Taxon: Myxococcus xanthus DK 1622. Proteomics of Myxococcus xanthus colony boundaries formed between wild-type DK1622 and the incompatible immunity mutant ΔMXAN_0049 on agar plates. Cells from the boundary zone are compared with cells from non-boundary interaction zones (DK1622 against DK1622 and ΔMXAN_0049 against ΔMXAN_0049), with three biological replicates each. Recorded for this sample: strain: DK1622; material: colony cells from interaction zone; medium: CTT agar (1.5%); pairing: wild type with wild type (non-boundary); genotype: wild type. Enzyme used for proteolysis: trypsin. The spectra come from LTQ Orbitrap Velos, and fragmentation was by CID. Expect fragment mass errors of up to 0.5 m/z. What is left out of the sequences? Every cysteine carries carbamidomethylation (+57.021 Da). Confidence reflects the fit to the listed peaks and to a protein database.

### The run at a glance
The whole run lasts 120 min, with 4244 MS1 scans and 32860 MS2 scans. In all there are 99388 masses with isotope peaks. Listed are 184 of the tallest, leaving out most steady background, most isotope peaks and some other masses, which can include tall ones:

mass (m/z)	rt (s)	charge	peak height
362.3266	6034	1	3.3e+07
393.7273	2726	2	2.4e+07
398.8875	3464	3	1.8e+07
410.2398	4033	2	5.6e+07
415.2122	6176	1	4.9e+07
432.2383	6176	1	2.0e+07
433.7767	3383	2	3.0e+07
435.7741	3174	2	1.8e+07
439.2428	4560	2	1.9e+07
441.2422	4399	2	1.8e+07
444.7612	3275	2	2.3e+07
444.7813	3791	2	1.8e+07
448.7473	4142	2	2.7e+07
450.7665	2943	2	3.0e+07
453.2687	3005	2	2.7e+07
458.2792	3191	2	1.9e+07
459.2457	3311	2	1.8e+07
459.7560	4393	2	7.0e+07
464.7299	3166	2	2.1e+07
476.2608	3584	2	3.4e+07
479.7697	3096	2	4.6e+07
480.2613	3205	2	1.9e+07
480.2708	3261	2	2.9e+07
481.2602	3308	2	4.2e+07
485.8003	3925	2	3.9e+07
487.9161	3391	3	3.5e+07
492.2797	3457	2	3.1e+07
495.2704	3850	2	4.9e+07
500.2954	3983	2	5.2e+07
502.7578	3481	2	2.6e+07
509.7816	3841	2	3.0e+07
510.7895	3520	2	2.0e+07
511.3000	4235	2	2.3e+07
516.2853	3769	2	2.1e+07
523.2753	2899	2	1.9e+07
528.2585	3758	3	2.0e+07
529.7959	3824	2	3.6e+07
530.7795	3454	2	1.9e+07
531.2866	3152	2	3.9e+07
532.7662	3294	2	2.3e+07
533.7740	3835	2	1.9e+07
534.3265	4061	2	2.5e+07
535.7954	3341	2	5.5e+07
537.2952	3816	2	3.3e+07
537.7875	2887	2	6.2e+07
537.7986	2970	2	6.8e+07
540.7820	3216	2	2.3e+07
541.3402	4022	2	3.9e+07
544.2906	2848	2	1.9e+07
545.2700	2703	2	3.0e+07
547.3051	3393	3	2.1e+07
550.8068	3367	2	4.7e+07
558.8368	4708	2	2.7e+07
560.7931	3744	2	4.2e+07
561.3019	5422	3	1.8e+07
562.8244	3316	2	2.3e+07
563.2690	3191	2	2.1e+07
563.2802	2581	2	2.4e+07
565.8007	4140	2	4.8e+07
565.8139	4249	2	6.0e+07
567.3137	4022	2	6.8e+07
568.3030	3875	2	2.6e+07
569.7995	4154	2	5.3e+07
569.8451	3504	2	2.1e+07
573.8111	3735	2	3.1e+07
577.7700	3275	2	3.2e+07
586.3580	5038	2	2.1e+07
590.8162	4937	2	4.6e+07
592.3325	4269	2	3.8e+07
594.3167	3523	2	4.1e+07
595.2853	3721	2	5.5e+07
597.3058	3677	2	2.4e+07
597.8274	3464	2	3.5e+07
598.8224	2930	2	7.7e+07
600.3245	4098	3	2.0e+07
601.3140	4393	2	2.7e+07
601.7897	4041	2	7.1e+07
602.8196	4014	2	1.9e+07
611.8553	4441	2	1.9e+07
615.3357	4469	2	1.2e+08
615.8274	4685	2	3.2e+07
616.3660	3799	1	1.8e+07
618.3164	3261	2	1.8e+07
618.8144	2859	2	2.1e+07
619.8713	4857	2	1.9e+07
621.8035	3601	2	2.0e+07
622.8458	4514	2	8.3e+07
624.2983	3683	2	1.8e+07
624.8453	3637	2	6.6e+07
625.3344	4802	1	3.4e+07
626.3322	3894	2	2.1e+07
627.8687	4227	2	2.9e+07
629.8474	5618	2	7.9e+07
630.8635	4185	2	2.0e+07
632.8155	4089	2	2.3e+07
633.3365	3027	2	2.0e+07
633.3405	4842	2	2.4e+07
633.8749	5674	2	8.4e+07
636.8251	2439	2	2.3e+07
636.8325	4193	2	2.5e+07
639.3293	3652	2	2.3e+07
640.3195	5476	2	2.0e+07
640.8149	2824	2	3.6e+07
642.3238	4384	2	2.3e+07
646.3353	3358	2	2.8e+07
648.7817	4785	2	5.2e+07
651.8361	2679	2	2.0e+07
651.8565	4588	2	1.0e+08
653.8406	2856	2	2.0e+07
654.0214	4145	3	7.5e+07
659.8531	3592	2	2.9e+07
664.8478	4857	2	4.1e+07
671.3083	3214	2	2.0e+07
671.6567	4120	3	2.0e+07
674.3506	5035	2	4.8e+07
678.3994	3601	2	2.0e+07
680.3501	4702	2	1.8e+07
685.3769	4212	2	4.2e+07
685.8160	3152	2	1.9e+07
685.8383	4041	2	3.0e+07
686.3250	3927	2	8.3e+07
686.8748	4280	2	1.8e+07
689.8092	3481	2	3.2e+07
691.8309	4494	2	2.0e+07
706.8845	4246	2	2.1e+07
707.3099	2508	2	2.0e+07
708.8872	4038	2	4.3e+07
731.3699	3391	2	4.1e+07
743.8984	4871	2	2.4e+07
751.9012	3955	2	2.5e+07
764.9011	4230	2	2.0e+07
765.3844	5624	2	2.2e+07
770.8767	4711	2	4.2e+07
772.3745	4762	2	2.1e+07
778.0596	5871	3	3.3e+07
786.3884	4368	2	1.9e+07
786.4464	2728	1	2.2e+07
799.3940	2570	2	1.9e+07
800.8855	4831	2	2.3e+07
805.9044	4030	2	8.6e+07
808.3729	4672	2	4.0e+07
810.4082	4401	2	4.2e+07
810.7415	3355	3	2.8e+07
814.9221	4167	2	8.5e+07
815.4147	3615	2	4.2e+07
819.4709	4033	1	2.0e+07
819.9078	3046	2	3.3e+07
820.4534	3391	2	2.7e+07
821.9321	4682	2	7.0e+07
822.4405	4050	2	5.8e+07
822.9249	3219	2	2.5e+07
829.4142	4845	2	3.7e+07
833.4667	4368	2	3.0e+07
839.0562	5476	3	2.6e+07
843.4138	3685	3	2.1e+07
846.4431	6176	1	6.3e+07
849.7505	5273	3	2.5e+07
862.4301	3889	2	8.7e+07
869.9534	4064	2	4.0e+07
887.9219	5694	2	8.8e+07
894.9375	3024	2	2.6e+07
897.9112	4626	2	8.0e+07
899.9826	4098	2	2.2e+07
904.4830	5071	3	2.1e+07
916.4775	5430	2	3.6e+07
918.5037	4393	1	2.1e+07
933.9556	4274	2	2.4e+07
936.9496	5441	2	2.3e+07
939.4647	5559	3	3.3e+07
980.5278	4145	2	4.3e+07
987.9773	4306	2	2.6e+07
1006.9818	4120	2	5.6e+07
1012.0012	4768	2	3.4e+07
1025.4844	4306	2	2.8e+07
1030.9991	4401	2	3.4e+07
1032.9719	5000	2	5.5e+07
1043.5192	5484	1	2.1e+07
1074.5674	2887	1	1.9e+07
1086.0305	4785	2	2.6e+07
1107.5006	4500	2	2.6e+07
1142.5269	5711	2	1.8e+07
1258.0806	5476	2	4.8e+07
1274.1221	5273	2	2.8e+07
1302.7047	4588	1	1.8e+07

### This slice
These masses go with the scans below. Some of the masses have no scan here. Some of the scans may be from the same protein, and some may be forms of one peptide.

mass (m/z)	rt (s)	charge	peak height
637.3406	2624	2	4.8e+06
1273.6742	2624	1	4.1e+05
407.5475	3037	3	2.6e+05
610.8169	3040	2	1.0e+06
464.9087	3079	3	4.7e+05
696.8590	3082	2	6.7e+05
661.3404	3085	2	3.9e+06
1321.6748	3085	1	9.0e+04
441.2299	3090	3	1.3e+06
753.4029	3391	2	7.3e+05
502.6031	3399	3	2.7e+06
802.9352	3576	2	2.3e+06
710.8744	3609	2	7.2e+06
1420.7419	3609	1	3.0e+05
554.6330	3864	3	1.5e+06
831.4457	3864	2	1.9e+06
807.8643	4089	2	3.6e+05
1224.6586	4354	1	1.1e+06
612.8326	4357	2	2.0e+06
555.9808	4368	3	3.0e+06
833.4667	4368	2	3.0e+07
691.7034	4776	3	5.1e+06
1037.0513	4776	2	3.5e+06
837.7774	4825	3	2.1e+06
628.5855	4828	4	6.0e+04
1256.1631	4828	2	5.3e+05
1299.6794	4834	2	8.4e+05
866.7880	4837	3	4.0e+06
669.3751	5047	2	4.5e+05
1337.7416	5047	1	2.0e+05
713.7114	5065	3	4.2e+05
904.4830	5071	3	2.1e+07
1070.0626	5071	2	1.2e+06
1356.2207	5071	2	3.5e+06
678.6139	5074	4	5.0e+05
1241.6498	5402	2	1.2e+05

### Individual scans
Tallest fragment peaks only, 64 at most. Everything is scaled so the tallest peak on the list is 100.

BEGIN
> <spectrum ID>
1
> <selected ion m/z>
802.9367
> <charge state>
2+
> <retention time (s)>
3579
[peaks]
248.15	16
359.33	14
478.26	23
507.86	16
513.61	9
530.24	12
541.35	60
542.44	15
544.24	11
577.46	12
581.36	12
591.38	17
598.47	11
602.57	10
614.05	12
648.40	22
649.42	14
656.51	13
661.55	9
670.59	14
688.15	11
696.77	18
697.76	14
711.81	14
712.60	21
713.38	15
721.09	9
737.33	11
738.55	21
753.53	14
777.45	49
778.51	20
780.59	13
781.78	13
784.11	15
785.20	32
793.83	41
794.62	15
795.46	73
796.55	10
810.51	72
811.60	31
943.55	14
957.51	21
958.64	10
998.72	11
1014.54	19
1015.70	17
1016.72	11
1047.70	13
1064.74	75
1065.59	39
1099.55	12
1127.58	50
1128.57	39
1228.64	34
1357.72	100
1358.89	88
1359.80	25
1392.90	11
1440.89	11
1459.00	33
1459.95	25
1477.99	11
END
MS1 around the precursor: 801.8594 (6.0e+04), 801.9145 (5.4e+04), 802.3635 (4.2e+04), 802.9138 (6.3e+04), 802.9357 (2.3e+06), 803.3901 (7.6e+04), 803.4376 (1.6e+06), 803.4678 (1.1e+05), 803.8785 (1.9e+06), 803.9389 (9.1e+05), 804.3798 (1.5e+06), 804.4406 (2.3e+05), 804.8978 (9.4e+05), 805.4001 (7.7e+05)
Peaks accounted for: b13 = 1357.72, b13+i = 1358.89, y10 = 1064.74, y7 = 795.46, b8 = 810.51, b5 = 541.35, b11 = 1127.58, prec-H2O(2+) = 793.83, b11+i = 1128.57, y10+i = 1065.59, b12 = 1228.64, b8+i = 811.60, y4 = 478.26, y6 = 648.40, b9 = 957.51, b10 = 1014.54, y13(2+) = 696.77, y5 = 591.38, y2 = 248.15, b10(2+) = 507.86, b5+i = 542.44, y14(2+) = 753.53, y7+i = 796.55, b9+i = 958.64, y12(2+) = 661.55
Call: VLATRPGDFGLTETK
Estimated confidence: very high
Protein: TonB-dependent transporter Oar (oar, P38370)

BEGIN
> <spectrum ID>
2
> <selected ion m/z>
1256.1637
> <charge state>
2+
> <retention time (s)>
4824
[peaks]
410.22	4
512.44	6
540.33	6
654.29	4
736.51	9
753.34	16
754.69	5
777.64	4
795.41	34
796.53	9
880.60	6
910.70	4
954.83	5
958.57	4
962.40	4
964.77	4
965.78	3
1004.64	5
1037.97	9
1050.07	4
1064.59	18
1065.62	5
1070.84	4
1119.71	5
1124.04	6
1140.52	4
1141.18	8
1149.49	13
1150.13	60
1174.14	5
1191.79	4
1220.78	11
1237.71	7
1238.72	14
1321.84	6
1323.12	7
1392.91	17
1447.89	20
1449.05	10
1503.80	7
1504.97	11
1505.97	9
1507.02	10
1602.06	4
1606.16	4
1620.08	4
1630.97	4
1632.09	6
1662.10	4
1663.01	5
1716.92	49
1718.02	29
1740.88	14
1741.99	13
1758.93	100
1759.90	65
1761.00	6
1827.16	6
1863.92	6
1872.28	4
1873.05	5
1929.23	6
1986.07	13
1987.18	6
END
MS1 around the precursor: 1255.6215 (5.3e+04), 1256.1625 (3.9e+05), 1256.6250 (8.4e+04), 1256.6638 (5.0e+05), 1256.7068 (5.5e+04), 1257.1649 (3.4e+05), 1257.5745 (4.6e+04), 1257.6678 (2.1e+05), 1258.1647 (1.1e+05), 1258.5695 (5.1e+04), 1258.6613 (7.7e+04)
Relative to scan 1, the neutral mass is about 906.45 Da heavier. Shared peaks include scan 1's y7 and y10. Moved by the same mass: that scan's b5 to 1447.89 (b15 here), b8 to 1716.92 (b18 here), b9 to 1863.92 (b19 here).
Peaks accounted for: y17 = 1758.93, y17+i = 1759.90, b18 = 1716.92, y7 = 795.41, b18+i = 1718.02, b15 = 1447.89, y10 = 1064.59, y13 = 1392.91, b8 = 753.34, y17-H2O = 1740.88, y23(2+) = 1149.49, y20 = 1986.07, y17-H2O+i = 1741.99, y11 = 1220.78, b15+i = 1449.05, y7+i = 796.53, b8-NH3 = 736.51, y20+i = 1987.18, b19 = 1863.92, y12 = 1321.84, y19 = 1929.23, b12 = 1119.71, y16+i = 1663.01, y10+i = 1065.62, b17 = 1602.06, y16 = 1662.10, y8 = 910.70
Call: VNPQSGGLPGVLATRPGDFGLTETK
Estimated confidence: very high
Protein: TonB-dependent transporter Oar (oar, P38370)

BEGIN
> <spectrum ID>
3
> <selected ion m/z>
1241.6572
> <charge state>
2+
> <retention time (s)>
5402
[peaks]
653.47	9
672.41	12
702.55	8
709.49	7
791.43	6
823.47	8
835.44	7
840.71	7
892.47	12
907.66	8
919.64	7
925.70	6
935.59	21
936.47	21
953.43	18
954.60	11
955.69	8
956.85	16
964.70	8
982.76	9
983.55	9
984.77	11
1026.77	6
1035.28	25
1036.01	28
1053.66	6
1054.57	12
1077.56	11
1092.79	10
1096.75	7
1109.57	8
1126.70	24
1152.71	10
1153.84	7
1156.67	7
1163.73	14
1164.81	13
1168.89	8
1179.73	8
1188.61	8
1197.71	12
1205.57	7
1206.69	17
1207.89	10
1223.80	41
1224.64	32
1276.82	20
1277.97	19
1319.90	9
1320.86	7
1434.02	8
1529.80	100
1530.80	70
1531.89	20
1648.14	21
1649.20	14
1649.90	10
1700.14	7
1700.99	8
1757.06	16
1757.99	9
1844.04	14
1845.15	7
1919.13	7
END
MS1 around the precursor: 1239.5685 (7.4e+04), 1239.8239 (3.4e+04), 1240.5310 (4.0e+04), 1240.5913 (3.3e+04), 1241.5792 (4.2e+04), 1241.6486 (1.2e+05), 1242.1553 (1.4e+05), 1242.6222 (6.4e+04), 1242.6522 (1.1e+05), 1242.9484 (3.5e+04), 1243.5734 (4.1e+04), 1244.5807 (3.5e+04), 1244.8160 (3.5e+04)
Peaks accounted for: y15 = 1529.80, y15+i = 1530.80, y21(2+) = 1035.28, b10-H2O = 935.59, b17 = 1648.14, y12 = 1276.82, y12+i = 1277.97, b10 = 953.43, b13 = 1206.69, y18 = 1757.06, y11 = 1163.73, b17+i = 1649.20, y19 = 1844.04, y11+i = 1164.81, b10+i = 954.60, y10 = 1092.79, b14 = 1319.90, y18+i = 1757.99, b9-NH3 = 823.47, b13-H2O = 1188.61, y17+i = 1700.99, y8 = 835.44, y17 = 1700.14, y19+i = 1845.15, b14+i = 1320.86, b9 = 840.71, b7-NH3 = 709.49, a10 = 925.70
Call: LSVNPQSGGLPGVLATRPGDFGLTE
Estimated confidence: high
Protein: TonB-dependent transporter Oar (oar, P38370)

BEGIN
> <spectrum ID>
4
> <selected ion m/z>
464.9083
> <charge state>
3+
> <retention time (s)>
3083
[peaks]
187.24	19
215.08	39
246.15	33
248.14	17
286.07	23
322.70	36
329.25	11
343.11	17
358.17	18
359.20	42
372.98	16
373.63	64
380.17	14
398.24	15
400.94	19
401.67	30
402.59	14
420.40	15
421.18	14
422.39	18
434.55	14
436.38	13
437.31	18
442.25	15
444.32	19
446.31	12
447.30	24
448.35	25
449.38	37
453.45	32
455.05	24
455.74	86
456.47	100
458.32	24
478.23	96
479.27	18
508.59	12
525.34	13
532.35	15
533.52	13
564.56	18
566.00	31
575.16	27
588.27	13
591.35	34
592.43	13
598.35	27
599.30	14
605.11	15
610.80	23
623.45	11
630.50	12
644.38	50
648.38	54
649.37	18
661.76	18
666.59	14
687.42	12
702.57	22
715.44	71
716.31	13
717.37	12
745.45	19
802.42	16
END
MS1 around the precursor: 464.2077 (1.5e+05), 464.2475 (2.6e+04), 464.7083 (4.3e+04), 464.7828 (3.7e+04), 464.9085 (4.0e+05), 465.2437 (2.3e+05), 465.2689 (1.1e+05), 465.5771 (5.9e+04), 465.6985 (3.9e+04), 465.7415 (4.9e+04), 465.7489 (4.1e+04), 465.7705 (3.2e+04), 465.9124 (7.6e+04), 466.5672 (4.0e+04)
Compared with scan 1, this peptide measures about 212.16 Da lighter. Shared peaks include that scan's y2, y4, y5 and y6. Shifted by that mass: that scan's b5 to 329.25 (b3 here), b8 to 598.35 (b6 here), b9 to 745.45 (b7 here), b10 to 802.42 (b8 here).
Peaks accounted for: y4 = 478.23, y8(2+) = 455.74, b7(2+) = 373.63, y6 = 648.38, b9-H2O(2+) = 449.38, y5 = 591.35, b6 = 598.35, b9(2+) = 458.32, y11(2+) = 610.80, b7 = 745.45, y4+i = 479.27, y6+i = 649.37, y2 = 248.14, b8 = 802.42, y7(2+) or a4 = 398.24, y5+i = 592.43, b3 = 329.25
Call: ATRPGDFGLTETK
Estimated confidence: very high
Protein: TonB-dependent transporter Oar (oar, P38370)

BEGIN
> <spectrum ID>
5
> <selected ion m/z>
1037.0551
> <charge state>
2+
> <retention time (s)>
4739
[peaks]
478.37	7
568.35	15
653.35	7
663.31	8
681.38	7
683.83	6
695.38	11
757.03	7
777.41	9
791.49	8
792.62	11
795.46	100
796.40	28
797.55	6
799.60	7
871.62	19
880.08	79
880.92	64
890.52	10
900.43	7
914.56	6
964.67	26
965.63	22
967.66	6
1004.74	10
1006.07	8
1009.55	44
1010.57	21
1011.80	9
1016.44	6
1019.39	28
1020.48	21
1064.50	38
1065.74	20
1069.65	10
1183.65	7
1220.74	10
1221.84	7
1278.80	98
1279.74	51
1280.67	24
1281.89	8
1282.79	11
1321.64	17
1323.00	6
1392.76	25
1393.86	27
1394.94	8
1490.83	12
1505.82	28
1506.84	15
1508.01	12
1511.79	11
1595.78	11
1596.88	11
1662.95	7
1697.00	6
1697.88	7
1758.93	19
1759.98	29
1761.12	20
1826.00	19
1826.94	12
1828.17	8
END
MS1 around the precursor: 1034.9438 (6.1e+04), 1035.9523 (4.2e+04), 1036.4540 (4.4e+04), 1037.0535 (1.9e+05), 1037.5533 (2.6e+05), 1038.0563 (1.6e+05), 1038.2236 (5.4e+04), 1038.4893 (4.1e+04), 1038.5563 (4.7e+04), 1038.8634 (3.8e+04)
Compared with scan 2, the neutral mass is about 438.22 Da lighter. The peaks in common include that scan's y7, y10, y11, y12, y13 and y17. Moved by the same mass: scan 2's b12 to 681.38 (b8 here), b15 to 1009.55 (b11 here), b18 to 1278.80 (b14 here).
Peaks accounted for: y7 = 795.46, b14 = 1278.80, y17(2+) = 880.08, b14+i = 1279.74, b11 = 1009.55, y10 = 1064.50, y14 = 1505.82, y7+i = 796.40, y13+i = 1393.86, y13 = 1392.76, b11+i = 1010.57, b19 = 1826.00, y17 = 1758.93, y12 = 1321.64, y14+i = 1506.84, b7 = 568.35, b19+i = 1826.94, b17 = 1595.78, b17+i = 1596.88, y11 = 1220.74, y7-H2O = 777.41, b8-H2O = 663.31, y4 = 478.37, a8 = 653.35, b18+i = 1697.88, y11+i = 1221.84, b8 = 681.38, b18 = 1697.00, y9 = 967.66
Call: SGGLPGVLATRPGDFGLTETK
Estimated confidence: very high
Protein: TonB-dependent transporter Oar (oar, P38370)

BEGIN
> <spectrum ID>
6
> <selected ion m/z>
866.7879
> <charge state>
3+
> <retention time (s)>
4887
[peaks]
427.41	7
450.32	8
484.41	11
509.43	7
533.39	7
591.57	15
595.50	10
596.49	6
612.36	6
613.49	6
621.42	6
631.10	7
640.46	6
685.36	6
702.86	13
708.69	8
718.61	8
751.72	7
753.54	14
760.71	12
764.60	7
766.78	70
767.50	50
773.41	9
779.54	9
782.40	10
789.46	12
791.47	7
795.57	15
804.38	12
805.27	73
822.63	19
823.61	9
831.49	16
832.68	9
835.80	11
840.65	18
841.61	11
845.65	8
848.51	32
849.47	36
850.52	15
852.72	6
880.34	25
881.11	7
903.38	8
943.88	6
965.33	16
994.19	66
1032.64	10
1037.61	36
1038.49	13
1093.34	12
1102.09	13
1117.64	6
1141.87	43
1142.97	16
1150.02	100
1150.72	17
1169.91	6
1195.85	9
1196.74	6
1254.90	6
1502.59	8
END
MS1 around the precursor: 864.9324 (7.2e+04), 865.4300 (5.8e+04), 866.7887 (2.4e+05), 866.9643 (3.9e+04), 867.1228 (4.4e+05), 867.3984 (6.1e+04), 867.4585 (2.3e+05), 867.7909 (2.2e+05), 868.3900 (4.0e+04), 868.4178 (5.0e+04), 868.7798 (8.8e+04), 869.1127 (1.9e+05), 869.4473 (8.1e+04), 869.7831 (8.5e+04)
Relative to scan 1, this peptide measures about 993.48 Da heavier. Shared peaks include scan 1's y5, y7 and y14(2+).
Peaks accounted for: y23(2+) = 1150.02, y23(3+) = 766.78, y17(2+) = 880.34, b9-H2O or y16-H2O(2+) = 822.63, b9 = 840.65, y19(2+) = 965.33, y16(2+) = 831.49, y5 = 591.57, y7 = 795.57, y14(2+) = 753.54, y9(2+) = 484.41, b9+i = 841.61, b5-NH3 = 509.43
Call: SVNPQSGGLPGVLATRPGDFGLTETK
Estimated confidence: high
Protein: TonB-dependent transporter Oar (oar, P38370)

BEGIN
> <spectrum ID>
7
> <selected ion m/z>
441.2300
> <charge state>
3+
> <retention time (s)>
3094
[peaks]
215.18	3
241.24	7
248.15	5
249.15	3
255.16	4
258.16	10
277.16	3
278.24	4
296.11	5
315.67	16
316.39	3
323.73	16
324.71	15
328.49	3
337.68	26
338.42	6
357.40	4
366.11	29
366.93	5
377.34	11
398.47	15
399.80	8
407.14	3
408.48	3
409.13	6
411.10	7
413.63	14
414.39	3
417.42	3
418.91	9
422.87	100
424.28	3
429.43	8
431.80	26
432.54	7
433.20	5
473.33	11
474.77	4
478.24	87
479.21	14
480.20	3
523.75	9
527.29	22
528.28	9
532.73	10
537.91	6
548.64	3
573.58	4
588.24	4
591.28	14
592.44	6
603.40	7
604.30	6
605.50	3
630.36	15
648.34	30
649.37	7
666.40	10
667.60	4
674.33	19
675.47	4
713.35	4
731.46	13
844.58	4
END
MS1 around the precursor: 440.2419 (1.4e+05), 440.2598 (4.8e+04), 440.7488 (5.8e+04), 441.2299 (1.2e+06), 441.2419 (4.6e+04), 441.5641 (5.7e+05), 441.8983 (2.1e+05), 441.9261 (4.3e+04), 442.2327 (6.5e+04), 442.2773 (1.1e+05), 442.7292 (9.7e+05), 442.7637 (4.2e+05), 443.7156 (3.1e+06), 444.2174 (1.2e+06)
Against scan 4, the neutral mass is about 71.03 Da lighter. The peaks in common include scan 4's y2, y4, y5 and y6. Moved by the same mass, divided by the ion's charge: scan 4's b3 to 258.16 (b2 here), b6 to 527.29 (b5 here), b7 to 674.33 (b6 here), b7(2+) to 337.68 (b6(2+) here), b8 to 731.46 (b7 here).
Peaks accounted for: b8(2+) = 422.87, y4 = 478.24, y6 = 648.34, b7(2+) = 366.11, b6(2+) = 337.68, b5 = 527.29, b6 = 674.33, y6-H2O(2+) = 315.67, y6-H2O = 630.36, y7(2+) = 398.47, y4+i = 479.21, y5 = 591.28, b7 = 731.46, b9(2+) = 473.33, y3 = 377.34, b2 = 258.16, y10(2+) = 532.73, b5+i = 528.28, y10-H2O(2+) = 523.75, y6+i = 649.37, b10(2+) = 537.91, y5+i = 592.44, y2 = 248.15, b6+i = 675.47, b8 = 844.58, b7-H2O = 713.35
Call: TRPGDFGLTETK
Estimated confidence: very high
Protein: TonB-dependent transporter Oar (oar, P38370)

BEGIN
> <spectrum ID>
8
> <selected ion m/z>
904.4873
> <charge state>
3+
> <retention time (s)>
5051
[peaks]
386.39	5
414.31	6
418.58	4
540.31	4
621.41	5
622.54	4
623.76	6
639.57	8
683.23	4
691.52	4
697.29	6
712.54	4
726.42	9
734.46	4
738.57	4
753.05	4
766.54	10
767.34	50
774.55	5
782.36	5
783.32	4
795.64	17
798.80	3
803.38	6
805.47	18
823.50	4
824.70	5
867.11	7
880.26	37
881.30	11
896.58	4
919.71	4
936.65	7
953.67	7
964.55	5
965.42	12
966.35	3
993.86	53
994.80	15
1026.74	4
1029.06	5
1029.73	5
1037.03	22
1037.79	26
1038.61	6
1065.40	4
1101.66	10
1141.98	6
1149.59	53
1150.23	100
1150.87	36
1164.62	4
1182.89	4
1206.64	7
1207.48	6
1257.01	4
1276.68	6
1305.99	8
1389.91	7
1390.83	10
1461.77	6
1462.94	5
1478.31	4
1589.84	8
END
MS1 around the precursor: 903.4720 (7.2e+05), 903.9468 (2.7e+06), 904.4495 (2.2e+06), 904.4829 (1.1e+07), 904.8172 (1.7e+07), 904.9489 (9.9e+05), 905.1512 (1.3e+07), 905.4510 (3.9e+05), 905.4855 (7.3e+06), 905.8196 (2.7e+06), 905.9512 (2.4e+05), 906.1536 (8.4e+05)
Compared with scan 6, the neutral mass is about 113.10 Da heavier. The peaks in common include scan 6's y7, y17(2+), y19(2+) and y23(2+). Moved by the same mass: scan 6's b9 to 953.67 (b10 here).
Peaks accounted for: y23(2+) = 1149.59, y20(2+) = 993.86, y17(2+) = 880.26, y21(2+) = 1037.03, y7 = 795.64, y19(2+) = 965.42, b15 = 1390.83, b8-NH3 = 766.54, b7 = 726.42, b6 = 639.57, b10 = 953.67, b4 = 414.31, b6-H2O = 621.41, b17(2+) = 824.70, b9-NH3 = 823.50
Call: LSVNPQSGGLPGVLATRPGDFGLTETK
Estimated confidence: high
Protein: TonB-dependent transporter Oar (oar, P38370)

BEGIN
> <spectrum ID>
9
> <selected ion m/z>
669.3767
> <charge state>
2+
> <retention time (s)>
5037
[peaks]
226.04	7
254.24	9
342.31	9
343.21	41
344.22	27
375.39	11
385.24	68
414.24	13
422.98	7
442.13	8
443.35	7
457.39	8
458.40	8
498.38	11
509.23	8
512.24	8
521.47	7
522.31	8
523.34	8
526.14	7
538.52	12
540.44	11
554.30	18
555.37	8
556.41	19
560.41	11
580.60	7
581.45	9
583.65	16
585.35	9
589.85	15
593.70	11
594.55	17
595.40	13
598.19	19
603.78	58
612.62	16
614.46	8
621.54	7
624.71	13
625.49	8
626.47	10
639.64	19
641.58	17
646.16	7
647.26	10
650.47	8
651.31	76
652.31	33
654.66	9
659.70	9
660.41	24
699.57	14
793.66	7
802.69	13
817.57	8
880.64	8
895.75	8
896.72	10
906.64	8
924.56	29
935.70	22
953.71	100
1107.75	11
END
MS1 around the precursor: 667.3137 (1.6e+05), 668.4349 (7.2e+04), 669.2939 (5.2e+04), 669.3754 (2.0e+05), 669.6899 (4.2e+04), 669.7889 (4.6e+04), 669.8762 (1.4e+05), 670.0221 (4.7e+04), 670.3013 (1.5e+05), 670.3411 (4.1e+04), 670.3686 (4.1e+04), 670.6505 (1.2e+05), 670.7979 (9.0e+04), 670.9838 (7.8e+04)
Relative to scan 3, the neutral mass is about 1144.56 Da lighter. The peaks in common include scan 3's b10. Moved by the same mass: scan 3's y15 to 385.24 (y4 here), y18 to 612.62 (y7 here), y19 to 699.57 (y8 here).
Peaks accounted for: b10 = 953.71, y4 = 385.24, y10 = 924.56, prec-H2O(2+) = 660.41, b10-H2O = 935.70, b6 = 639.64, y7 = 612.62, y8 = 699.57, b4 = 414.24, b12 = 1107.75, y5 = 498.38, y10-H2O = 906.64, b6-H2O = 621.54
Call: LSVNPQSGGLPGVL
Estimated confidence: very high
Protein: TonB-dependent transporter Oar (oar, P38370)

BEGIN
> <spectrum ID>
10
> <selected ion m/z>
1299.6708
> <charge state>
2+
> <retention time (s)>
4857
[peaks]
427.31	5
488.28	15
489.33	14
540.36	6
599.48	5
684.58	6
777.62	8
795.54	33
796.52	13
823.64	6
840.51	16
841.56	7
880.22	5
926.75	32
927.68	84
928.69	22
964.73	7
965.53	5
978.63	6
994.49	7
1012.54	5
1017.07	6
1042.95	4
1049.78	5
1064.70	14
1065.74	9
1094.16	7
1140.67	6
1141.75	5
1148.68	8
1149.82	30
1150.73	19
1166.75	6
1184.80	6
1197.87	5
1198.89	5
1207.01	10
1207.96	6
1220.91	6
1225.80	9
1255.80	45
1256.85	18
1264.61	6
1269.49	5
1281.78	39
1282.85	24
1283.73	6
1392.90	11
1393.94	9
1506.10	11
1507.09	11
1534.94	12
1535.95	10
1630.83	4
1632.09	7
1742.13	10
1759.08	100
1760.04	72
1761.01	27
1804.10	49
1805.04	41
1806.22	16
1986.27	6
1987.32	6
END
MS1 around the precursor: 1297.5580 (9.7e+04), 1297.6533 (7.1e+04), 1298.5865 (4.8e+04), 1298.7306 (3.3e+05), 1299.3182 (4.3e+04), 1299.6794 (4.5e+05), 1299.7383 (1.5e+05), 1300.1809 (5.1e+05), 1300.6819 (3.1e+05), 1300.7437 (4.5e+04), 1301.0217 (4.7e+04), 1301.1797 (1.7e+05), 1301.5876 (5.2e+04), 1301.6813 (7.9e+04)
Same neutral mass as scan 6, in a different charge state and at about the same time. The peaks in common include scan 6's b9, y7, y17(2+) and y23(2+).
Peaks accounted for: y17 = 1759.08, y18-H2O(2+) = 927.68, y17+i = 1760.04, b19 = 1804.10, b19+i = 1805.04, y7 = 795.54, y23(2+) = 1149.82, b9 = 840.51, y10 = 1064.70, y7+i = 796.52, b16 = 1534.94, y14 = 1506.10, y13 = 1392.90, y14+i = 1507.09, b16+i = 1535.95, y17-NH3 = 1742.13, y24(2+) = 1207.01, y13+i = 1393.94, y7-H2O = 777.62, b17 = 1632.09, b11 = 994.49, b9+i = 841.56, y20 = 1986.27, b9-NH3 = 823.64, y20+i = 1987.32, y11 = 1220.91, y24-H2O(2+) = 1197.87, y17(2+) = 880.22
Call: SVNPQSGGLPGVLATRPGDFGLTETK
Estimated confidence: high
Protein: TonB-dependent transporter Oar (oar, P38370)

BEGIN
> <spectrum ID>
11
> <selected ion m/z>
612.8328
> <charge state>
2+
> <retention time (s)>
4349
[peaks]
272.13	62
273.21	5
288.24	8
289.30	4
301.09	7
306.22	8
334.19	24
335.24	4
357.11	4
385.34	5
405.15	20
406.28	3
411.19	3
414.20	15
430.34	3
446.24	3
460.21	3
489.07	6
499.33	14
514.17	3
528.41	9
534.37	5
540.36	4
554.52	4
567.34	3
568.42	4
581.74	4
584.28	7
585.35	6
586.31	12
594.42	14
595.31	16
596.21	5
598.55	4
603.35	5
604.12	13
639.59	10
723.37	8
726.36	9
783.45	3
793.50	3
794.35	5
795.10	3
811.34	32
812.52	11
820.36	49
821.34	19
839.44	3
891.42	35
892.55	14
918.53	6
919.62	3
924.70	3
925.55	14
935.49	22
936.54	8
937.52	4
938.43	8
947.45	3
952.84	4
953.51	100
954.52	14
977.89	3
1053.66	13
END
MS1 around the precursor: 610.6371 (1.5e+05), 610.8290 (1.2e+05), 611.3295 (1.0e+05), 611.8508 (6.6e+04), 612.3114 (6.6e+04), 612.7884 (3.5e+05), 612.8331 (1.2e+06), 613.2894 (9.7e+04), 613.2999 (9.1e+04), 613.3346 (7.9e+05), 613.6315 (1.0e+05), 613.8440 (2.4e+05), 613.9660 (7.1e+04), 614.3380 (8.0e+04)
Against scan 9, this peptide measures about 113.09 Da lighter. Recurring here: that scan's b4 and b10. Shifted by that mass: that scan's y4 to 272.13 (y3 here), y5 to 385.34 (y4 here), y7 to 499.33 (y6 here), y8 to 586.31 (y7 here), y10 to 811.34 (y9 here).
Peaks accounted for: b10 = 953.51, y3 = 272.13, y9 = 811.34, b10-H2O = 935.49, b4 = 414.20, b10+i = 954.52, y6 = 499.33, y10 = 925.55, prec-H2O(2+) = 604.12, y7 = 586.31, y9+i = 812.52, b7 = 726.36, b10-H2O+i = 936.54, y4 = 385.34, y9-NH3 = 794.35, y9-H2O = 793.50, b8 = 783.45
Call: LSVNPQSGGLPGV
Estimated confidence: very high
Protein: TonB-dependent transporter Oar (oar, P38370)

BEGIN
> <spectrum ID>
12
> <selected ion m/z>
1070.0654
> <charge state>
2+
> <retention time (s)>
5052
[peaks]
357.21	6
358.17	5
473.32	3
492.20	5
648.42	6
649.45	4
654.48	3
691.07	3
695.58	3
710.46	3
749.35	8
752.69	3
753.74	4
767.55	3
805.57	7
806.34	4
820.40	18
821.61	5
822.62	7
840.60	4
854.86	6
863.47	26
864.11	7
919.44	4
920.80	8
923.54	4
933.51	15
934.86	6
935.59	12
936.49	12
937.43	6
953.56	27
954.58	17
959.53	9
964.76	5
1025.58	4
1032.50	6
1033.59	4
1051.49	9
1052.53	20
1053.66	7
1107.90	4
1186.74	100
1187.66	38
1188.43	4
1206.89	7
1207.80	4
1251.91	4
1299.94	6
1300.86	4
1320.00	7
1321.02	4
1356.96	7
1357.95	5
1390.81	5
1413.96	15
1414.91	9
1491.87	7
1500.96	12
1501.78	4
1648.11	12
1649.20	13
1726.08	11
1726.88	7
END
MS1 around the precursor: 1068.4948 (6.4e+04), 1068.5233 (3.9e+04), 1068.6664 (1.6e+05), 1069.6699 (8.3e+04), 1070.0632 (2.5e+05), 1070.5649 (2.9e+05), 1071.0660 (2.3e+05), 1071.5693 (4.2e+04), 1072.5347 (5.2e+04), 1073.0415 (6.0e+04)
Relative to scan 3, this peptide measures about 343.18 Da lighter. Recurring here: that scan's b9, b10, b13, b14 and b17. Moved by the same mass: scan 3's y8 to 492.20 (y5 here), y10 to 749.35 (y7 here), y11 to 820.40 (y8 here), y12 to 933.51 (y9 here), y15 to 1186.74 (y12 here).
Peaks accounted for: y12 = 1186.74, y12+i = 1187.66, b10 = 953.56, y18(2+) = 863.47, y8 = 820.40, b10+i = 954.58, y15 = 1413.96, y9 = 933.51, b17+i = 1649.20, b10-H2O = 935.59, b17 = 1648.11, y16 = 1500.96, y18 = 1726.08, y15+i = 1414.91, y19(2+) = 920.80, y7 = 749.35, b13 = 1206.89, b9-H2O = 822.62, b16 = 1491.87, y14 = 1356.96, b14 = 1320.00, y6 = 648.42, y13 = 1299.94, y5 = 492.20, b15 = 1390.81, y14+i = 1357.95, b13+i = 1207.80, b9 = 840.60, b12 = 1107.90, y13+i = 1300.86, y16+i = 1501.78, b14+i = 1321.02
Call: LSVNPQSGGLPGVLATRPGDFG
Estimated confidence: very high
Protein: TonB-dependent transporter Oar (oar, P38370)

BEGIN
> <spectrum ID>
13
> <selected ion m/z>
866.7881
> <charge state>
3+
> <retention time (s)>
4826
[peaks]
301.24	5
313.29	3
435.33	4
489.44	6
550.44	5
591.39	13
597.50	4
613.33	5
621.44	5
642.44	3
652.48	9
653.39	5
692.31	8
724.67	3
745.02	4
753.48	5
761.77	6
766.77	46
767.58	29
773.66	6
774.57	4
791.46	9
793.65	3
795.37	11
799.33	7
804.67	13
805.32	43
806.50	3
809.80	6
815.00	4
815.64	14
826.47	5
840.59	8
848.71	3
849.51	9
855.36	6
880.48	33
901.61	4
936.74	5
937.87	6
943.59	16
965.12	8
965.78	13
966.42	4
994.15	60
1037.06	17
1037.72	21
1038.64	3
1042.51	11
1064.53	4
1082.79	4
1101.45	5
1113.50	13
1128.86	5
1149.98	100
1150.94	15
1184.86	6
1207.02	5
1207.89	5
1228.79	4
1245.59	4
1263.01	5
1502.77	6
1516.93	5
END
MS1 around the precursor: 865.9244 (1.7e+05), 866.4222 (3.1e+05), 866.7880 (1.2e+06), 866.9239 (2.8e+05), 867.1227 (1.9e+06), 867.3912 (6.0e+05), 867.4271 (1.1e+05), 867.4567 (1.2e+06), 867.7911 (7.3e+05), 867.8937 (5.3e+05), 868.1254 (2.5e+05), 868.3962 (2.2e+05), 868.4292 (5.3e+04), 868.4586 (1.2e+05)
The same precursor as scan 6. Recurring here: that scan's b9, y5, y7, y14(2+), y19(2+), y23(2+) and y23(3+).
Peaks accounted for: y23(2+) = 1149.98, y23(3+) = 766.77, y21(2+) = 1037.06, y5 = 591.39, y7 = 795.37, b7-H2O or y12-H2O(2+) = 652.48, b9 = 840.59, y19(2+) = 965.12, y14(2+) = 753.48, b3 = 301.24, y18(2+) = 936.74, b6 = 613.33, y10 = 1064.53
Call: SVNPQSGGLPGVLATRPGDFGLTETK
Estimated confidence: very high
Protein: TonB-dependent transporter Oar (oar, P38370)

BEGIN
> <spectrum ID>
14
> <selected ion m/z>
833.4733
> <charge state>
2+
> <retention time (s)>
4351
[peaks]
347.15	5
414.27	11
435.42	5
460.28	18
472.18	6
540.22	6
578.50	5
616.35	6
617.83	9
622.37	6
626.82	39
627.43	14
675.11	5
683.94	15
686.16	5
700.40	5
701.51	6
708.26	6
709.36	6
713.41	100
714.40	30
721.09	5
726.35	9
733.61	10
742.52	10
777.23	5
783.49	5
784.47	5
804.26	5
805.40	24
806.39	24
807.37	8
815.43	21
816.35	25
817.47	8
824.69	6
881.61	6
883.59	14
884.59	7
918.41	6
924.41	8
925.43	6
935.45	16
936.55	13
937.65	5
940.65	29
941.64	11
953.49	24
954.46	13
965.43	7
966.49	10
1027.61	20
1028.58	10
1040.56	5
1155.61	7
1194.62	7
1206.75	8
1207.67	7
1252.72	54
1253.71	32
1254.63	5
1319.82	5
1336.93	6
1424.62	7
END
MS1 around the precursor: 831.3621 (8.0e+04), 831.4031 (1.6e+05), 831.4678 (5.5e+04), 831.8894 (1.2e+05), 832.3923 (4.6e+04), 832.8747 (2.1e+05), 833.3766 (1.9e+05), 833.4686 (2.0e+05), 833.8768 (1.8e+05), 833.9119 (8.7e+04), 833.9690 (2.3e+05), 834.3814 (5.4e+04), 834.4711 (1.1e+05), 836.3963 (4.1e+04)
Relative to scan 9, the neutral mass is about 328.19 Da heavier. The peaks in common include scan 9's b4 and b10. Shifted by that mass: that scan's y4 to 713.41 (y7 here), y7 to 940.65 (y10 here), y8 to 1027.61 (y11 here), y10 to 1252.72 (y13 here).
Peaks accounted for: y7 = 713.41, y13 = 1252.72, y13(2+) = 626.82, y13+i = 1253.71, y7+i = 714.40, y10 = 940.65, b10 = 953.49, y11 = 1027.61, y4 = 460.28, b10-H2O = 935.45, y14(2+) = 683.94, y9 = 883.59, b10+i = 954.46, b4 = 414.27, y10+i = 941.64, y11+i = 1028.58, y15(2+) = 733.61, b7 = 726.35, y13-H2O(2+) = 617.83, b13 = 1206.75, y9+i = 884.59, b13+i = 1207.67, y12 = 1155.61, b7-H2O = 708.26, y6 = 616.35, b6-NH3 = 622.37, y3 = 347.15, y12(2+) = 578.50, b14 = 1319.82, b8 = 783.49
Call: LSVNPQSGGLPGVLATR
Estimated confidence: very high
Protein: TonB-dependent transporter Oar (oar, P38370)

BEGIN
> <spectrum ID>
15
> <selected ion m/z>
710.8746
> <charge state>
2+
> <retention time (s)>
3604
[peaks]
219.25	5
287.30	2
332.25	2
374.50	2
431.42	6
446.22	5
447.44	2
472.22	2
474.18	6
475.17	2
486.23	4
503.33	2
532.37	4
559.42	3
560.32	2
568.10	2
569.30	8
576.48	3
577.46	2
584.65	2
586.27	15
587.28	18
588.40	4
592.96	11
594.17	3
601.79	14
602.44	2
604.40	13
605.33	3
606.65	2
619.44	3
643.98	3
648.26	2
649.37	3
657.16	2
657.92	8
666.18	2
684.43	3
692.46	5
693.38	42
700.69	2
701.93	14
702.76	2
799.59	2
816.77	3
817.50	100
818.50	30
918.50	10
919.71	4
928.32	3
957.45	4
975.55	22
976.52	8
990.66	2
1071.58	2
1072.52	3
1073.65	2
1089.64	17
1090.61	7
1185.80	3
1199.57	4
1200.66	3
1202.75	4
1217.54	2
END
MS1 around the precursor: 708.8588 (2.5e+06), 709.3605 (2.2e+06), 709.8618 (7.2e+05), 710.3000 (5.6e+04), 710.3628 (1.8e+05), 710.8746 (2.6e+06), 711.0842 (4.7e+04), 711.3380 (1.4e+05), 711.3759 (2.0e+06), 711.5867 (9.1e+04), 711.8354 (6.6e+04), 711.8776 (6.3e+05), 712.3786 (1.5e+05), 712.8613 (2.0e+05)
Peaks accounted for: y9 = 817.50, y9+i = 818.50, y11 = 975.55, b6-NH3 = 587.28, y12 = 1089.64, b6-H2O = 586.27, y13(2+) = 601.79, prec-H2O(2+) = 701.93, b6 = 604.40, y13-H2O(2+) = 592.96, y10 = 918.50, y11+i = 976.52, y12+i = 1090.61, y5 = 431.42, b4 = 446.22, b2 = 219.25, b6-NH3+i = 588.40, b5-NH3 = 486.23, y6 = 532.37, y13 = 1202.75, b6+i = 605.33, y12-NH3 = 1072.52, y7 = 619.44, a6 = 576.48, b7-NH3 = 684.43, b3 = 332.25, b5 = 503.33, y9-H2O = 799.59, y12-H2O = 1071.58, y12-NH3+i = 1073.65
Call: FALNGTPTSTGGLGK
Estimated confidence: very high
Protein: TonB-dependent transporter Oar (oar, P38370)

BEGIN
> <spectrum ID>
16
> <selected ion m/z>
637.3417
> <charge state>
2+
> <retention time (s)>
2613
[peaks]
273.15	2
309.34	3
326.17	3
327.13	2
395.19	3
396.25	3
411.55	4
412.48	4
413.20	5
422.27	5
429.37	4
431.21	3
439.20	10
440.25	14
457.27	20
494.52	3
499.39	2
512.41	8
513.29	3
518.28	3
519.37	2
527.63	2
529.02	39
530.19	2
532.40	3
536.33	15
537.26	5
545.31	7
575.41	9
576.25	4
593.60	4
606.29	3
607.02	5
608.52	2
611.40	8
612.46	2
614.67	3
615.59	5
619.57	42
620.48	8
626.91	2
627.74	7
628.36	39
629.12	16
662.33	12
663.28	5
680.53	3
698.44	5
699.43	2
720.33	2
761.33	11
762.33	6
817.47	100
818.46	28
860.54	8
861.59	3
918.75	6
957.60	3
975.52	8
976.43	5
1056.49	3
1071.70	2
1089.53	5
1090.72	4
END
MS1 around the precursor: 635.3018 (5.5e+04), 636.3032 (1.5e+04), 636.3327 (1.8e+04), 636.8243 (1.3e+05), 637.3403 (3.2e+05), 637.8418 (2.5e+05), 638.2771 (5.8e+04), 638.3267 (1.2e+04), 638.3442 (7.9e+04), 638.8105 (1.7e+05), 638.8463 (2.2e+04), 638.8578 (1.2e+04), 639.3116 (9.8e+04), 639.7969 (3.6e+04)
Relative to scan 15, the neutral mass is about 147.07 Da lighter. Recurring here: that scan's y5, y6, y7, y9, y11 and y12. Shifted by that mass: that scan's b6 to 457.27 (b5 here).
Peaks accounted for: y9 = 817.47, y7 = 619.57, prec-H2O(2+) = 628.36, y9+i = 818.46, b5 = 457.27, b6-H2O = 536.33, b5-NH3 = 440.25, b5-H2O = 439.20, y11 = 975.52, y7+i = 620.48, y12(2+) = 545.31, y12 = 1089.53, y11+i = 976.43, y12+i = 1090.72, y6 = 532.40, y5 = 431.21, y8 = 720.33
Call: ALNGTPTSTGGLGK
Estimated confidence: very high
Protein: TonB-dependent transporter Oar (oar, P38370)

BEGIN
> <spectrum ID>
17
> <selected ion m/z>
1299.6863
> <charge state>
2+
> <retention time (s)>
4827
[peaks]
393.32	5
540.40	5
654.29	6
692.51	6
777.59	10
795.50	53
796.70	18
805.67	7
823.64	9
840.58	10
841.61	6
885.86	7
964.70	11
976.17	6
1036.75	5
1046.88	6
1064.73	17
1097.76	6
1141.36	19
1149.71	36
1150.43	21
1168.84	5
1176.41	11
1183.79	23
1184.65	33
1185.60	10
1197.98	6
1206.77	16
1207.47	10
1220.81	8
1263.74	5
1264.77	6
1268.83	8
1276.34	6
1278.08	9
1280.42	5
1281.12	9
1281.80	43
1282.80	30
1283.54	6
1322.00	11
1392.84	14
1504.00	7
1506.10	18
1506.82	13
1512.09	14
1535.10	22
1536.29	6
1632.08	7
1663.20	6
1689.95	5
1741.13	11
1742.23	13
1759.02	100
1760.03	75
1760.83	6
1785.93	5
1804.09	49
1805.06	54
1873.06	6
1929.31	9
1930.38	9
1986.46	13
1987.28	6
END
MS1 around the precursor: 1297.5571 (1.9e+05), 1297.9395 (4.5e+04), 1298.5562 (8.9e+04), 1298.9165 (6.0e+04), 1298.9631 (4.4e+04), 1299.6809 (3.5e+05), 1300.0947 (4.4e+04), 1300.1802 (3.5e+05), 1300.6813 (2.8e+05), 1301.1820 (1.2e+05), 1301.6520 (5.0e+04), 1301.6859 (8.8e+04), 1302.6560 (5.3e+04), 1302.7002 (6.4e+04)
The same neutral mass as scan 13, at another charge and at about the same time. Recurring here: that scan's b9, y7, y10 and y23(2+).
Peaks accounted for: y17 = 1759.02, y17+i = 1760.03, b19+i = 1805.06, y7 = 795.50, b19 = 1804.09, y23(2+) = 1149.71, b16 = 1535.10, y14 = 1506.10, y10 = 1064.73, b13 = 1206.77, y13 = 1392.84, y17-H2O+i = 1742.23, y20 = 1986.46, y12 = 1322.00, y17-H2O = 1741.13, b24(2+) = 1176.41, b9 = 840.58, y7-H2O = 777.59, b9-NH3 = 823.64, b14 = 1278.08, y19 = 1929.31, y19+i = 1930.38, y11 = 1220.81, b17 = 1632.08, b16+i = 1536.29, b9+i = 841.61, y24-H2O(2+) = 1197.98, y20+i = 1987.28, y10-H2O = 1046.88, b20(2+) = 976.17, b19-H2O = 1785.93
Call: SVNPQSGGLPGVLATRPGDFGLTETK
Estimated confidence: very high
Protein: TonB-dependent transporter Oar (oar, P38370)

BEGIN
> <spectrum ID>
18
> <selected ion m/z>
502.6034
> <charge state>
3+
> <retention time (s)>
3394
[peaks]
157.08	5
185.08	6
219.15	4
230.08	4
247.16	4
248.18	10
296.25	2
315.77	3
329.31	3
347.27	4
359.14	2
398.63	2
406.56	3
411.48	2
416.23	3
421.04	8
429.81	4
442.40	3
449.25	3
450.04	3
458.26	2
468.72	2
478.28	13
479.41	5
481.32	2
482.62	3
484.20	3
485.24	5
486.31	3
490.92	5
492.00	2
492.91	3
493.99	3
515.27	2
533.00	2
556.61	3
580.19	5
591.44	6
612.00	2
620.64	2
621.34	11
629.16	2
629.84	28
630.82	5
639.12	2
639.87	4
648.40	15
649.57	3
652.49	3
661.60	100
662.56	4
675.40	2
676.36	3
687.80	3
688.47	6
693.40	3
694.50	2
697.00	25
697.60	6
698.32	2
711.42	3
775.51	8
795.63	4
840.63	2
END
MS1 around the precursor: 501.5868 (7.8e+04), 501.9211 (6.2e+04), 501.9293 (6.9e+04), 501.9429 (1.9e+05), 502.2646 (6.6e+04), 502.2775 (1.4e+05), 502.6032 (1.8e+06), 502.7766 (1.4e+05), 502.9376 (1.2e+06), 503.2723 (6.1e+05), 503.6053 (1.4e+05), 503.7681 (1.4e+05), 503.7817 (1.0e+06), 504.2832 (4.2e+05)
Relative to scan 1, the neutral mass is about 99.07 Da lighter. Recurring here: scan 1's y2, y4, y5, y6, y12(2+) and y13(2+). Shifted by that mass, divided by the ion's charge: scan 1's b5 to 442.40 (b4 here), b8 to 711.42 (b7 here), b10(2+) to 458.26 (b9(2+) here).
Peaks accounted for: y12(2+) = 661.60, b12(2+) = 629.84, y13(2+) = 697.00, y6 = 648.40, y4 = 478.28, y2 = 248.18, b2 = 185.08, y5 = 591.44, y4+i = 479.41, b8(2+) = 429.81, b7-H2O = 693.40, b7 = 711.42, b4 = 442.40, y6+i = 649.57, b9(2+) = 458.26
Call: LATRPGDFGLTETK
Estimated confidence: very high
Protein: TonB-dependent transporter Oar (oar, P38370)

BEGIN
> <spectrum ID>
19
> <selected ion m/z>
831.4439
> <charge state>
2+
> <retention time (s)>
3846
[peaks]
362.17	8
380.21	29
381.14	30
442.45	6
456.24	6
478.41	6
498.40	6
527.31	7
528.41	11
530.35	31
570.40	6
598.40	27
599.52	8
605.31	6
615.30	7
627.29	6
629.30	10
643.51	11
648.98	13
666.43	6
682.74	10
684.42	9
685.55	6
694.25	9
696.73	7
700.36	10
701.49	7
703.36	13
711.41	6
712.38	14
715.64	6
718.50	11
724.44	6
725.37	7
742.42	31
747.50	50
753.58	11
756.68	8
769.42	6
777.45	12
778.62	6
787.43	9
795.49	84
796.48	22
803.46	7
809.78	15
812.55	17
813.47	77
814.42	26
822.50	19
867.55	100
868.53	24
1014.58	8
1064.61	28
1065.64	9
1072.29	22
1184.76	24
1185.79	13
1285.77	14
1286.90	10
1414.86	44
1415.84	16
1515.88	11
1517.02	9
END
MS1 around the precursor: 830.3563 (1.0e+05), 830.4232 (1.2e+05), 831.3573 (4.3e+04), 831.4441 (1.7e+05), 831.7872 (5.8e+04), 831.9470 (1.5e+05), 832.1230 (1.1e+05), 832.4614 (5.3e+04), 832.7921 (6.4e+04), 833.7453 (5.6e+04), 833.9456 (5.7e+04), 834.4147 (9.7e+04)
Against scan 1, the neutral mass is about 57.01 Da heavier. Recurring here: scan 1's y4, y7, y10 and y14(2+). Shifted by that mass: that scan's b5 to 598.40 (b6 here), b8 to 867.55 (b9 here), b9 to 1014.58 (b10 here), b11 to 1184.76 (b12 here), b12 to 1285.77 (b13 here).
Peaks accounted for: b9 = 867.55, y7 = 795.49, b14 = 1414.86, y10 = 1064.61, b6 = 598.40, b9+i = 868.53, b12 = 1184.76, y7+i = 796.48, prec-H2O(2+) = 822.50, b14+i = 1415.84, b13 = 1285.77, b12+i = 1185.79, y7-H2O = 777.45, b13(2+) = 643.51, y14(2+) = 753.58, b15 = 1515.88, b13+i = 1286.90, b15+i = 1517.02, y10+i = 1065.64, b10 = 1014.58, b6+i = 599.52, a6 = 570.40, y7-H2O+i = 778.62, a8 = 724.44, b5 = 442.45, y4 = 478.41
Call: GVLATRPGDFGLTETK
Estimated confidence: very high
Protein: TonB-dependent transporter Oar (oar, P38370)

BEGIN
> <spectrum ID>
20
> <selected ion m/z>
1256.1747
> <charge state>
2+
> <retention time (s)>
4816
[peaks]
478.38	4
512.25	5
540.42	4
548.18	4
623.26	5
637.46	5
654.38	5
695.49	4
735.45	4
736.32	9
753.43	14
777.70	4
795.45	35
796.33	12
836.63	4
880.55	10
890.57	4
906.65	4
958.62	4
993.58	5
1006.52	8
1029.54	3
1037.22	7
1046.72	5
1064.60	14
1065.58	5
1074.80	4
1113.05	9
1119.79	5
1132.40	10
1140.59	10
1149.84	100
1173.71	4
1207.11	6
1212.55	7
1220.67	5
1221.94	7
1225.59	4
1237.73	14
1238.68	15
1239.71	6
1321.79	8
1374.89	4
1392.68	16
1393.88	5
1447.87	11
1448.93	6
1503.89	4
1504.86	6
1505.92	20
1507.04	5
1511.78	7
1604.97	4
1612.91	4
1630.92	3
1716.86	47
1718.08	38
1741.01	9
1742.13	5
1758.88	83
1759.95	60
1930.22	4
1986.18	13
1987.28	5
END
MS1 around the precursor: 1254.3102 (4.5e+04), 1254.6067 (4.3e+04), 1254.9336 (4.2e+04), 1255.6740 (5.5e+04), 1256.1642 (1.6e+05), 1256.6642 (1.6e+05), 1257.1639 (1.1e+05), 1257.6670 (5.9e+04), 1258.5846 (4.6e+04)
Same precursor as scan 2 and at about the same time. The peaks in common include that scan's y7, y10, y11, y12, y13, y17, y20 and y23(2+).
Peaks accounted for: y23(2+) = 1149.84, y17 = 1758.88, y17+i = 1759.95, b18 = 1716.86, y7 = 795.45, y14 = 1505.92, y13 = 1392.68, b8 = 753.43, y10 = 1064.60, y20 = 1986.18, y7+i = 796.33, b15 = 1447.87, y23-H2O(2+) = 1140.59, y17-H2O = 1741.01, b8-NH3 = 736.32, y12 = 1321.79, b11 = 1006.52, y21(2+) = 1037.22, b15+i = 1448.93, y11 = 1220.67, b7-NH3 = 623.26, y17-H2O+i = 1742.13, y10+i = 1065.58, b12 = 1119.79, y13+i = 1393.88, y20+i = 1987.28, y20(2+) = 993.58, y14+i = 1507.04, y13-H2O = 1374.89, b8-H2O = 735.45, y4 = 478.38, b13-NH3 = 1173.71, b10-NH3 = 890.57, y15 = 1604.97
Call: VNPQSGGLPGVLATRPGDFGLTETK
Estimated confidence: very high
Protein: TonB-dependent transporter Oar (oar, P38370)

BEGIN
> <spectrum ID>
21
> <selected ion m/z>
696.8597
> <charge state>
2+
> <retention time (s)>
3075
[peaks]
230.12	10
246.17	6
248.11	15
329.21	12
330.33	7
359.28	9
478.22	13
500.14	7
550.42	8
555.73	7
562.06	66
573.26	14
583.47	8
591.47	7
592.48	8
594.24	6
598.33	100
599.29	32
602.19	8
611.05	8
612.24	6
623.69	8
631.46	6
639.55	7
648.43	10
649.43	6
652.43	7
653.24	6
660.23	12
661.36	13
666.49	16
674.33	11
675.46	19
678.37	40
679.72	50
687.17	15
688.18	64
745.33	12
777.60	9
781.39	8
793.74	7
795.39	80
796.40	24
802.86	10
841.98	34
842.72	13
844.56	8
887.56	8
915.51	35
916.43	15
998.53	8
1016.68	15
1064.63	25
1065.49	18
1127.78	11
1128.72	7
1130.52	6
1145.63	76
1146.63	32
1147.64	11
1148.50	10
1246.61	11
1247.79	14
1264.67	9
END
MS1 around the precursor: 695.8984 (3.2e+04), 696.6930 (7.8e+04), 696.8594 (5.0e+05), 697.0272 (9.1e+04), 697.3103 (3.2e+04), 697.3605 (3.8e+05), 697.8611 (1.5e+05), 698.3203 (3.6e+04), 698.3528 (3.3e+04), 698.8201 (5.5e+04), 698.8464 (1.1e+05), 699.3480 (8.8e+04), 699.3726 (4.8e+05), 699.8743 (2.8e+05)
Same neutral mass as scan 4, at another charge and at about the same time. Shared peaks include scan 4's b3, b6, b7, y2, y4, y5, y6 and y11(2+).
Peaks accounted for: b6 = 598.33, y7 = 795.39, b11 = 1145.63, prec-H2O(2+) = 688.18, b9 = 915.51, b6+i = 599.29, b11+i = 1146.63, y10 = 1064.63, y7+i = 796.40, y10+i = 1065.49, b9+i = 916.43, y2 = 248.11, b10 = 1016.68, y5-H2O or b11(2+) = 573.26, y12(2+) = 661.36, y4 = 478.22, b3 = 329.21, b7 = 745.33, b12 = 1246.61, y6 = 648.43, y2-H2O = 230.12, y3-H2O = 359.28, y11(2+) = 611.05, b10-H2O = 998.53, a9 = 887.56, y12-H2O(2+) = 652.43, y5 = 591.47, y6-NH3 = 631.46
Call: ATRPGDFGLTETK
Estimated confidence: very high
Protein: TonB-dependent transporter Oar (oar, P38370)

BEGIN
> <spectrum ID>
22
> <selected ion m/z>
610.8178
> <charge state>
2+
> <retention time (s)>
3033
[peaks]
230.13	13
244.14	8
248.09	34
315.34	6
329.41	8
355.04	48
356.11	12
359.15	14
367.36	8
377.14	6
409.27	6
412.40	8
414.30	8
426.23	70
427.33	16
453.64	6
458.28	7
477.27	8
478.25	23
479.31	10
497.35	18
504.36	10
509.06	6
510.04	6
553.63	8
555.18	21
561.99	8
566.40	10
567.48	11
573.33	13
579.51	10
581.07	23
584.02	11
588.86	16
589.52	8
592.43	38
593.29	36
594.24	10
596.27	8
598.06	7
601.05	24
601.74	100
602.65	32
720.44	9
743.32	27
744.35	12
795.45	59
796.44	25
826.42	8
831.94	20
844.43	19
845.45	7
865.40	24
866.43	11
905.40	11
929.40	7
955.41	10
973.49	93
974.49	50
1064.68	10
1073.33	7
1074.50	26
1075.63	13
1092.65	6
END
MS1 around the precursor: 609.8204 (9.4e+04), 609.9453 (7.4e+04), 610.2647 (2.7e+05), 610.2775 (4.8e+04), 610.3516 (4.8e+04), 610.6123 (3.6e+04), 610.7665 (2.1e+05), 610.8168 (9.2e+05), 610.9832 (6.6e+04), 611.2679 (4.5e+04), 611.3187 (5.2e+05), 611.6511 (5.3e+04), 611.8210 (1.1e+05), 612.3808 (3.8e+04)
Relative to scan 7, the neutral mass is about 101.05 Da lighter. Shared peaks include that scan's y2, y3 and y4. Moved by the same mass: scan 7's b5 to 426.23 (b4 here), b6 to 573.33 (b5 here), b8 to 743.32 (b7 here).
Peaks accounted for: prec-H2O(2+) = 601.74, b9 = 973.49, b4 = 426.23, y7 = 795.45, b9+i = 974.49, y2 = 248.09, b7 = 743.32, b10 = 1074.50, y7+i = 796.44, y4 = 478.25, b5-H2O = 555.18, b8 = 844.43, b4+i = 427.33, y3-H2O = 359.15, b5 = 573.33, b10+i = 1075.63, y2-H2O = 230.13, b7+i = 744.35, b9-H2O = 955.41, y4+i = 479.31, b8-H2O = 826.42, b8+i = 845.45, y3 = 377.14, b4-NH3 = 409.27
Call: RPGDFGLTETK
Estimated confidence: very high
Protein: TonB-dependent transporter Oar (oar, P38370)

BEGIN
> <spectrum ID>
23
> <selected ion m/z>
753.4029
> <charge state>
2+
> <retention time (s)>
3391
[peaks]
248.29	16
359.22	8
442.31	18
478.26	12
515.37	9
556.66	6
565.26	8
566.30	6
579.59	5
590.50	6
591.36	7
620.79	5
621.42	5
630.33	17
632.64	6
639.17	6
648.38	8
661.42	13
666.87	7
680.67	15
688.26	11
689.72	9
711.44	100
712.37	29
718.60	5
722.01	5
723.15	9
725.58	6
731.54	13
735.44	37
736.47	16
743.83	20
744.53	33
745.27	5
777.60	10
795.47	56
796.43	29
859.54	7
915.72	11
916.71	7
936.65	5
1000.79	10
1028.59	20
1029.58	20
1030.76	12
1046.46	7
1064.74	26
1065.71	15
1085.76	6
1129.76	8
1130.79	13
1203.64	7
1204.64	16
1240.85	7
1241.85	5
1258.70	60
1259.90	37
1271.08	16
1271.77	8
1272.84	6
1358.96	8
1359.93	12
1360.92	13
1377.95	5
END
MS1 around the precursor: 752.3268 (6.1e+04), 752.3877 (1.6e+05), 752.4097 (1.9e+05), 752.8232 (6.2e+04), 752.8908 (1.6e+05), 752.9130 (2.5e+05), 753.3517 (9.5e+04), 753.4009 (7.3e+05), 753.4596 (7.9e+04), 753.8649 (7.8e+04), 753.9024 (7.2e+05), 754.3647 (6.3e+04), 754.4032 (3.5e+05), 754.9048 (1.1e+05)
The same neutral mass as scan 18, in a different charge state and at about the same time. Shared peaks include scan 18's b4, b7, y2, y4, y5, y6 and y12(2+).
Peaks accounted for: b7 = 711.44, b12 = 1258.70, y7 = 795.47, b12+i = 1259.90, prec-H2O(2+) = 744.53, b7+i = 712.37, y7+i = 796.43, y10 = 1064.74, b10 = 1028.59, b4 = 442.31, y2 = 248.29, b13(2+) = 680.67, y10+i = 1065.71, y12(2+) = 661.42, y4 = 478.26, b11 = 1129.76, y3-H2O = 359.22, y6 = 648.38, y11-NH3 = 1203.64, y5 = 591.36
Call: LATRPGDFGLTETK
Estimated confidence: very high
Protein: TonB-dependent transporter Oar (oar, P38370)

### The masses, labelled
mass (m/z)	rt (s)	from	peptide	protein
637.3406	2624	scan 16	ALNGTPTSTGGLGK	oar
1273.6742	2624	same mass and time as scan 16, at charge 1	ALNGTPTSTGGLGK	oar
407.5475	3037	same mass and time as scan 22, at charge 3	RPGDFGLTETK	oar
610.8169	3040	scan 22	RPGDFGLTETK	oar
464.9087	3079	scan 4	ATRPGDFGLTETK	oar
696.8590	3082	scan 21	ATRPGDFGLTETK	oar
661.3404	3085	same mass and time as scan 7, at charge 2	TRPGDFGLTETK	oar
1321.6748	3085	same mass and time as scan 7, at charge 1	TRPGDFGLTETK	oar
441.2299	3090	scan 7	TRPGDFGLTETK	oar
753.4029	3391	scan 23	LATRPGDFGLTETK	oar
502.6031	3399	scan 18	LATRPGDFGLTETK	oar
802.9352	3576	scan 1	VLATRPGDFGLTETK	oar
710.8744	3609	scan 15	FALNGTPTSTGGLGK	oar
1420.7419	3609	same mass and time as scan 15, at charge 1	FALNGTPTSTGGLGK	oar
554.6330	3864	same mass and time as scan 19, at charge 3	GVLATRPGDFGLTETK	oar
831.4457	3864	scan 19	GVLATRPGDFGLTETK	oar
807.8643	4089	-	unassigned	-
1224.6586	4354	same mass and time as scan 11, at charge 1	LSVNPQSGGLPGV	oar
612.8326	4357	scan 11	LSVNPQSGGLPGV	oar
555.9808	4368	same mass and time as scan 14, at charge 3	LSVNPQSGGLPGVLATR	oar
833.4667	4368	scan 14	LSVNPQSGGLPGVLATR	oar
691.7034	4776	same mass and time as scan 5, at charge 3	SGGLPGVLATRPGDFGLTETK	oar
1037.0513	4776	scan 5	SGGLPGVLATRPGDFGLTETK	oar
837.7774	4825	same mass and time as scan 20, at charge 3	VNPQSGGLPGVLATRPGDFGLTETK	oar
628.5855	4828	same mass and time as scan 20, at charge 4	VNPQSGGLPGVLATRPGDFGLTETK	oar
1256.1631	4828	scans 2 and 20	VNPQSGGLPGVLATRPGDFGLTETK	oar
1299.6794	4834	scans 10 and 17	SVNPQSGGLPGVLATRPGDFGLTETK	oar
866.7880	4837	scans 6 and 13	SVNPQSGGLPGVLATRPGDFGLTETK	oar
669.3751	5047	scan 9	LSVNPQSGGLPGVL	oar
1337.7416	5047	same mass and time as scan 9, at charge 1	LSVNPQSGGLPGVL	oar
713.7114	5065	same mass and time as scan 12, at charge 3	LSVNPQSGGLPGVLATRPGDFG	oar
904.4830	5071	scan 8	LSVNPQSGGLPGVLATRPGDFGLTETK	oar
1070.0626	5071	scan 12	LSVNPQSGGLPGVLATRPGDFG	oar
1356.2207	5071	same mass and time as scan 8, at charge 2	LSVNPQSGGLPGVLATRPGDFGLTETK	oar
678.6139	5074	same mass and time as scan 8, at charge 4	LSVNPQSGGLPGVLATRPGDFGLTETK	oar
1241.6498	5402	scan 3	LSVNPQSGGLPGVLATRPGDFGLTE	oar

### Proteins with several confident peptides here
- Scans 1, 2, 3, 4, 5, 6, 7, 8, 9, 10, 11, 12, 13, 14, 15, 16, 17, 18, 19, 20, 21, 22 and 23: 17 peptides of TonB-dependent transporter Oar (oar, P38370). These scans cover residues 376-417 of its 1061 residues.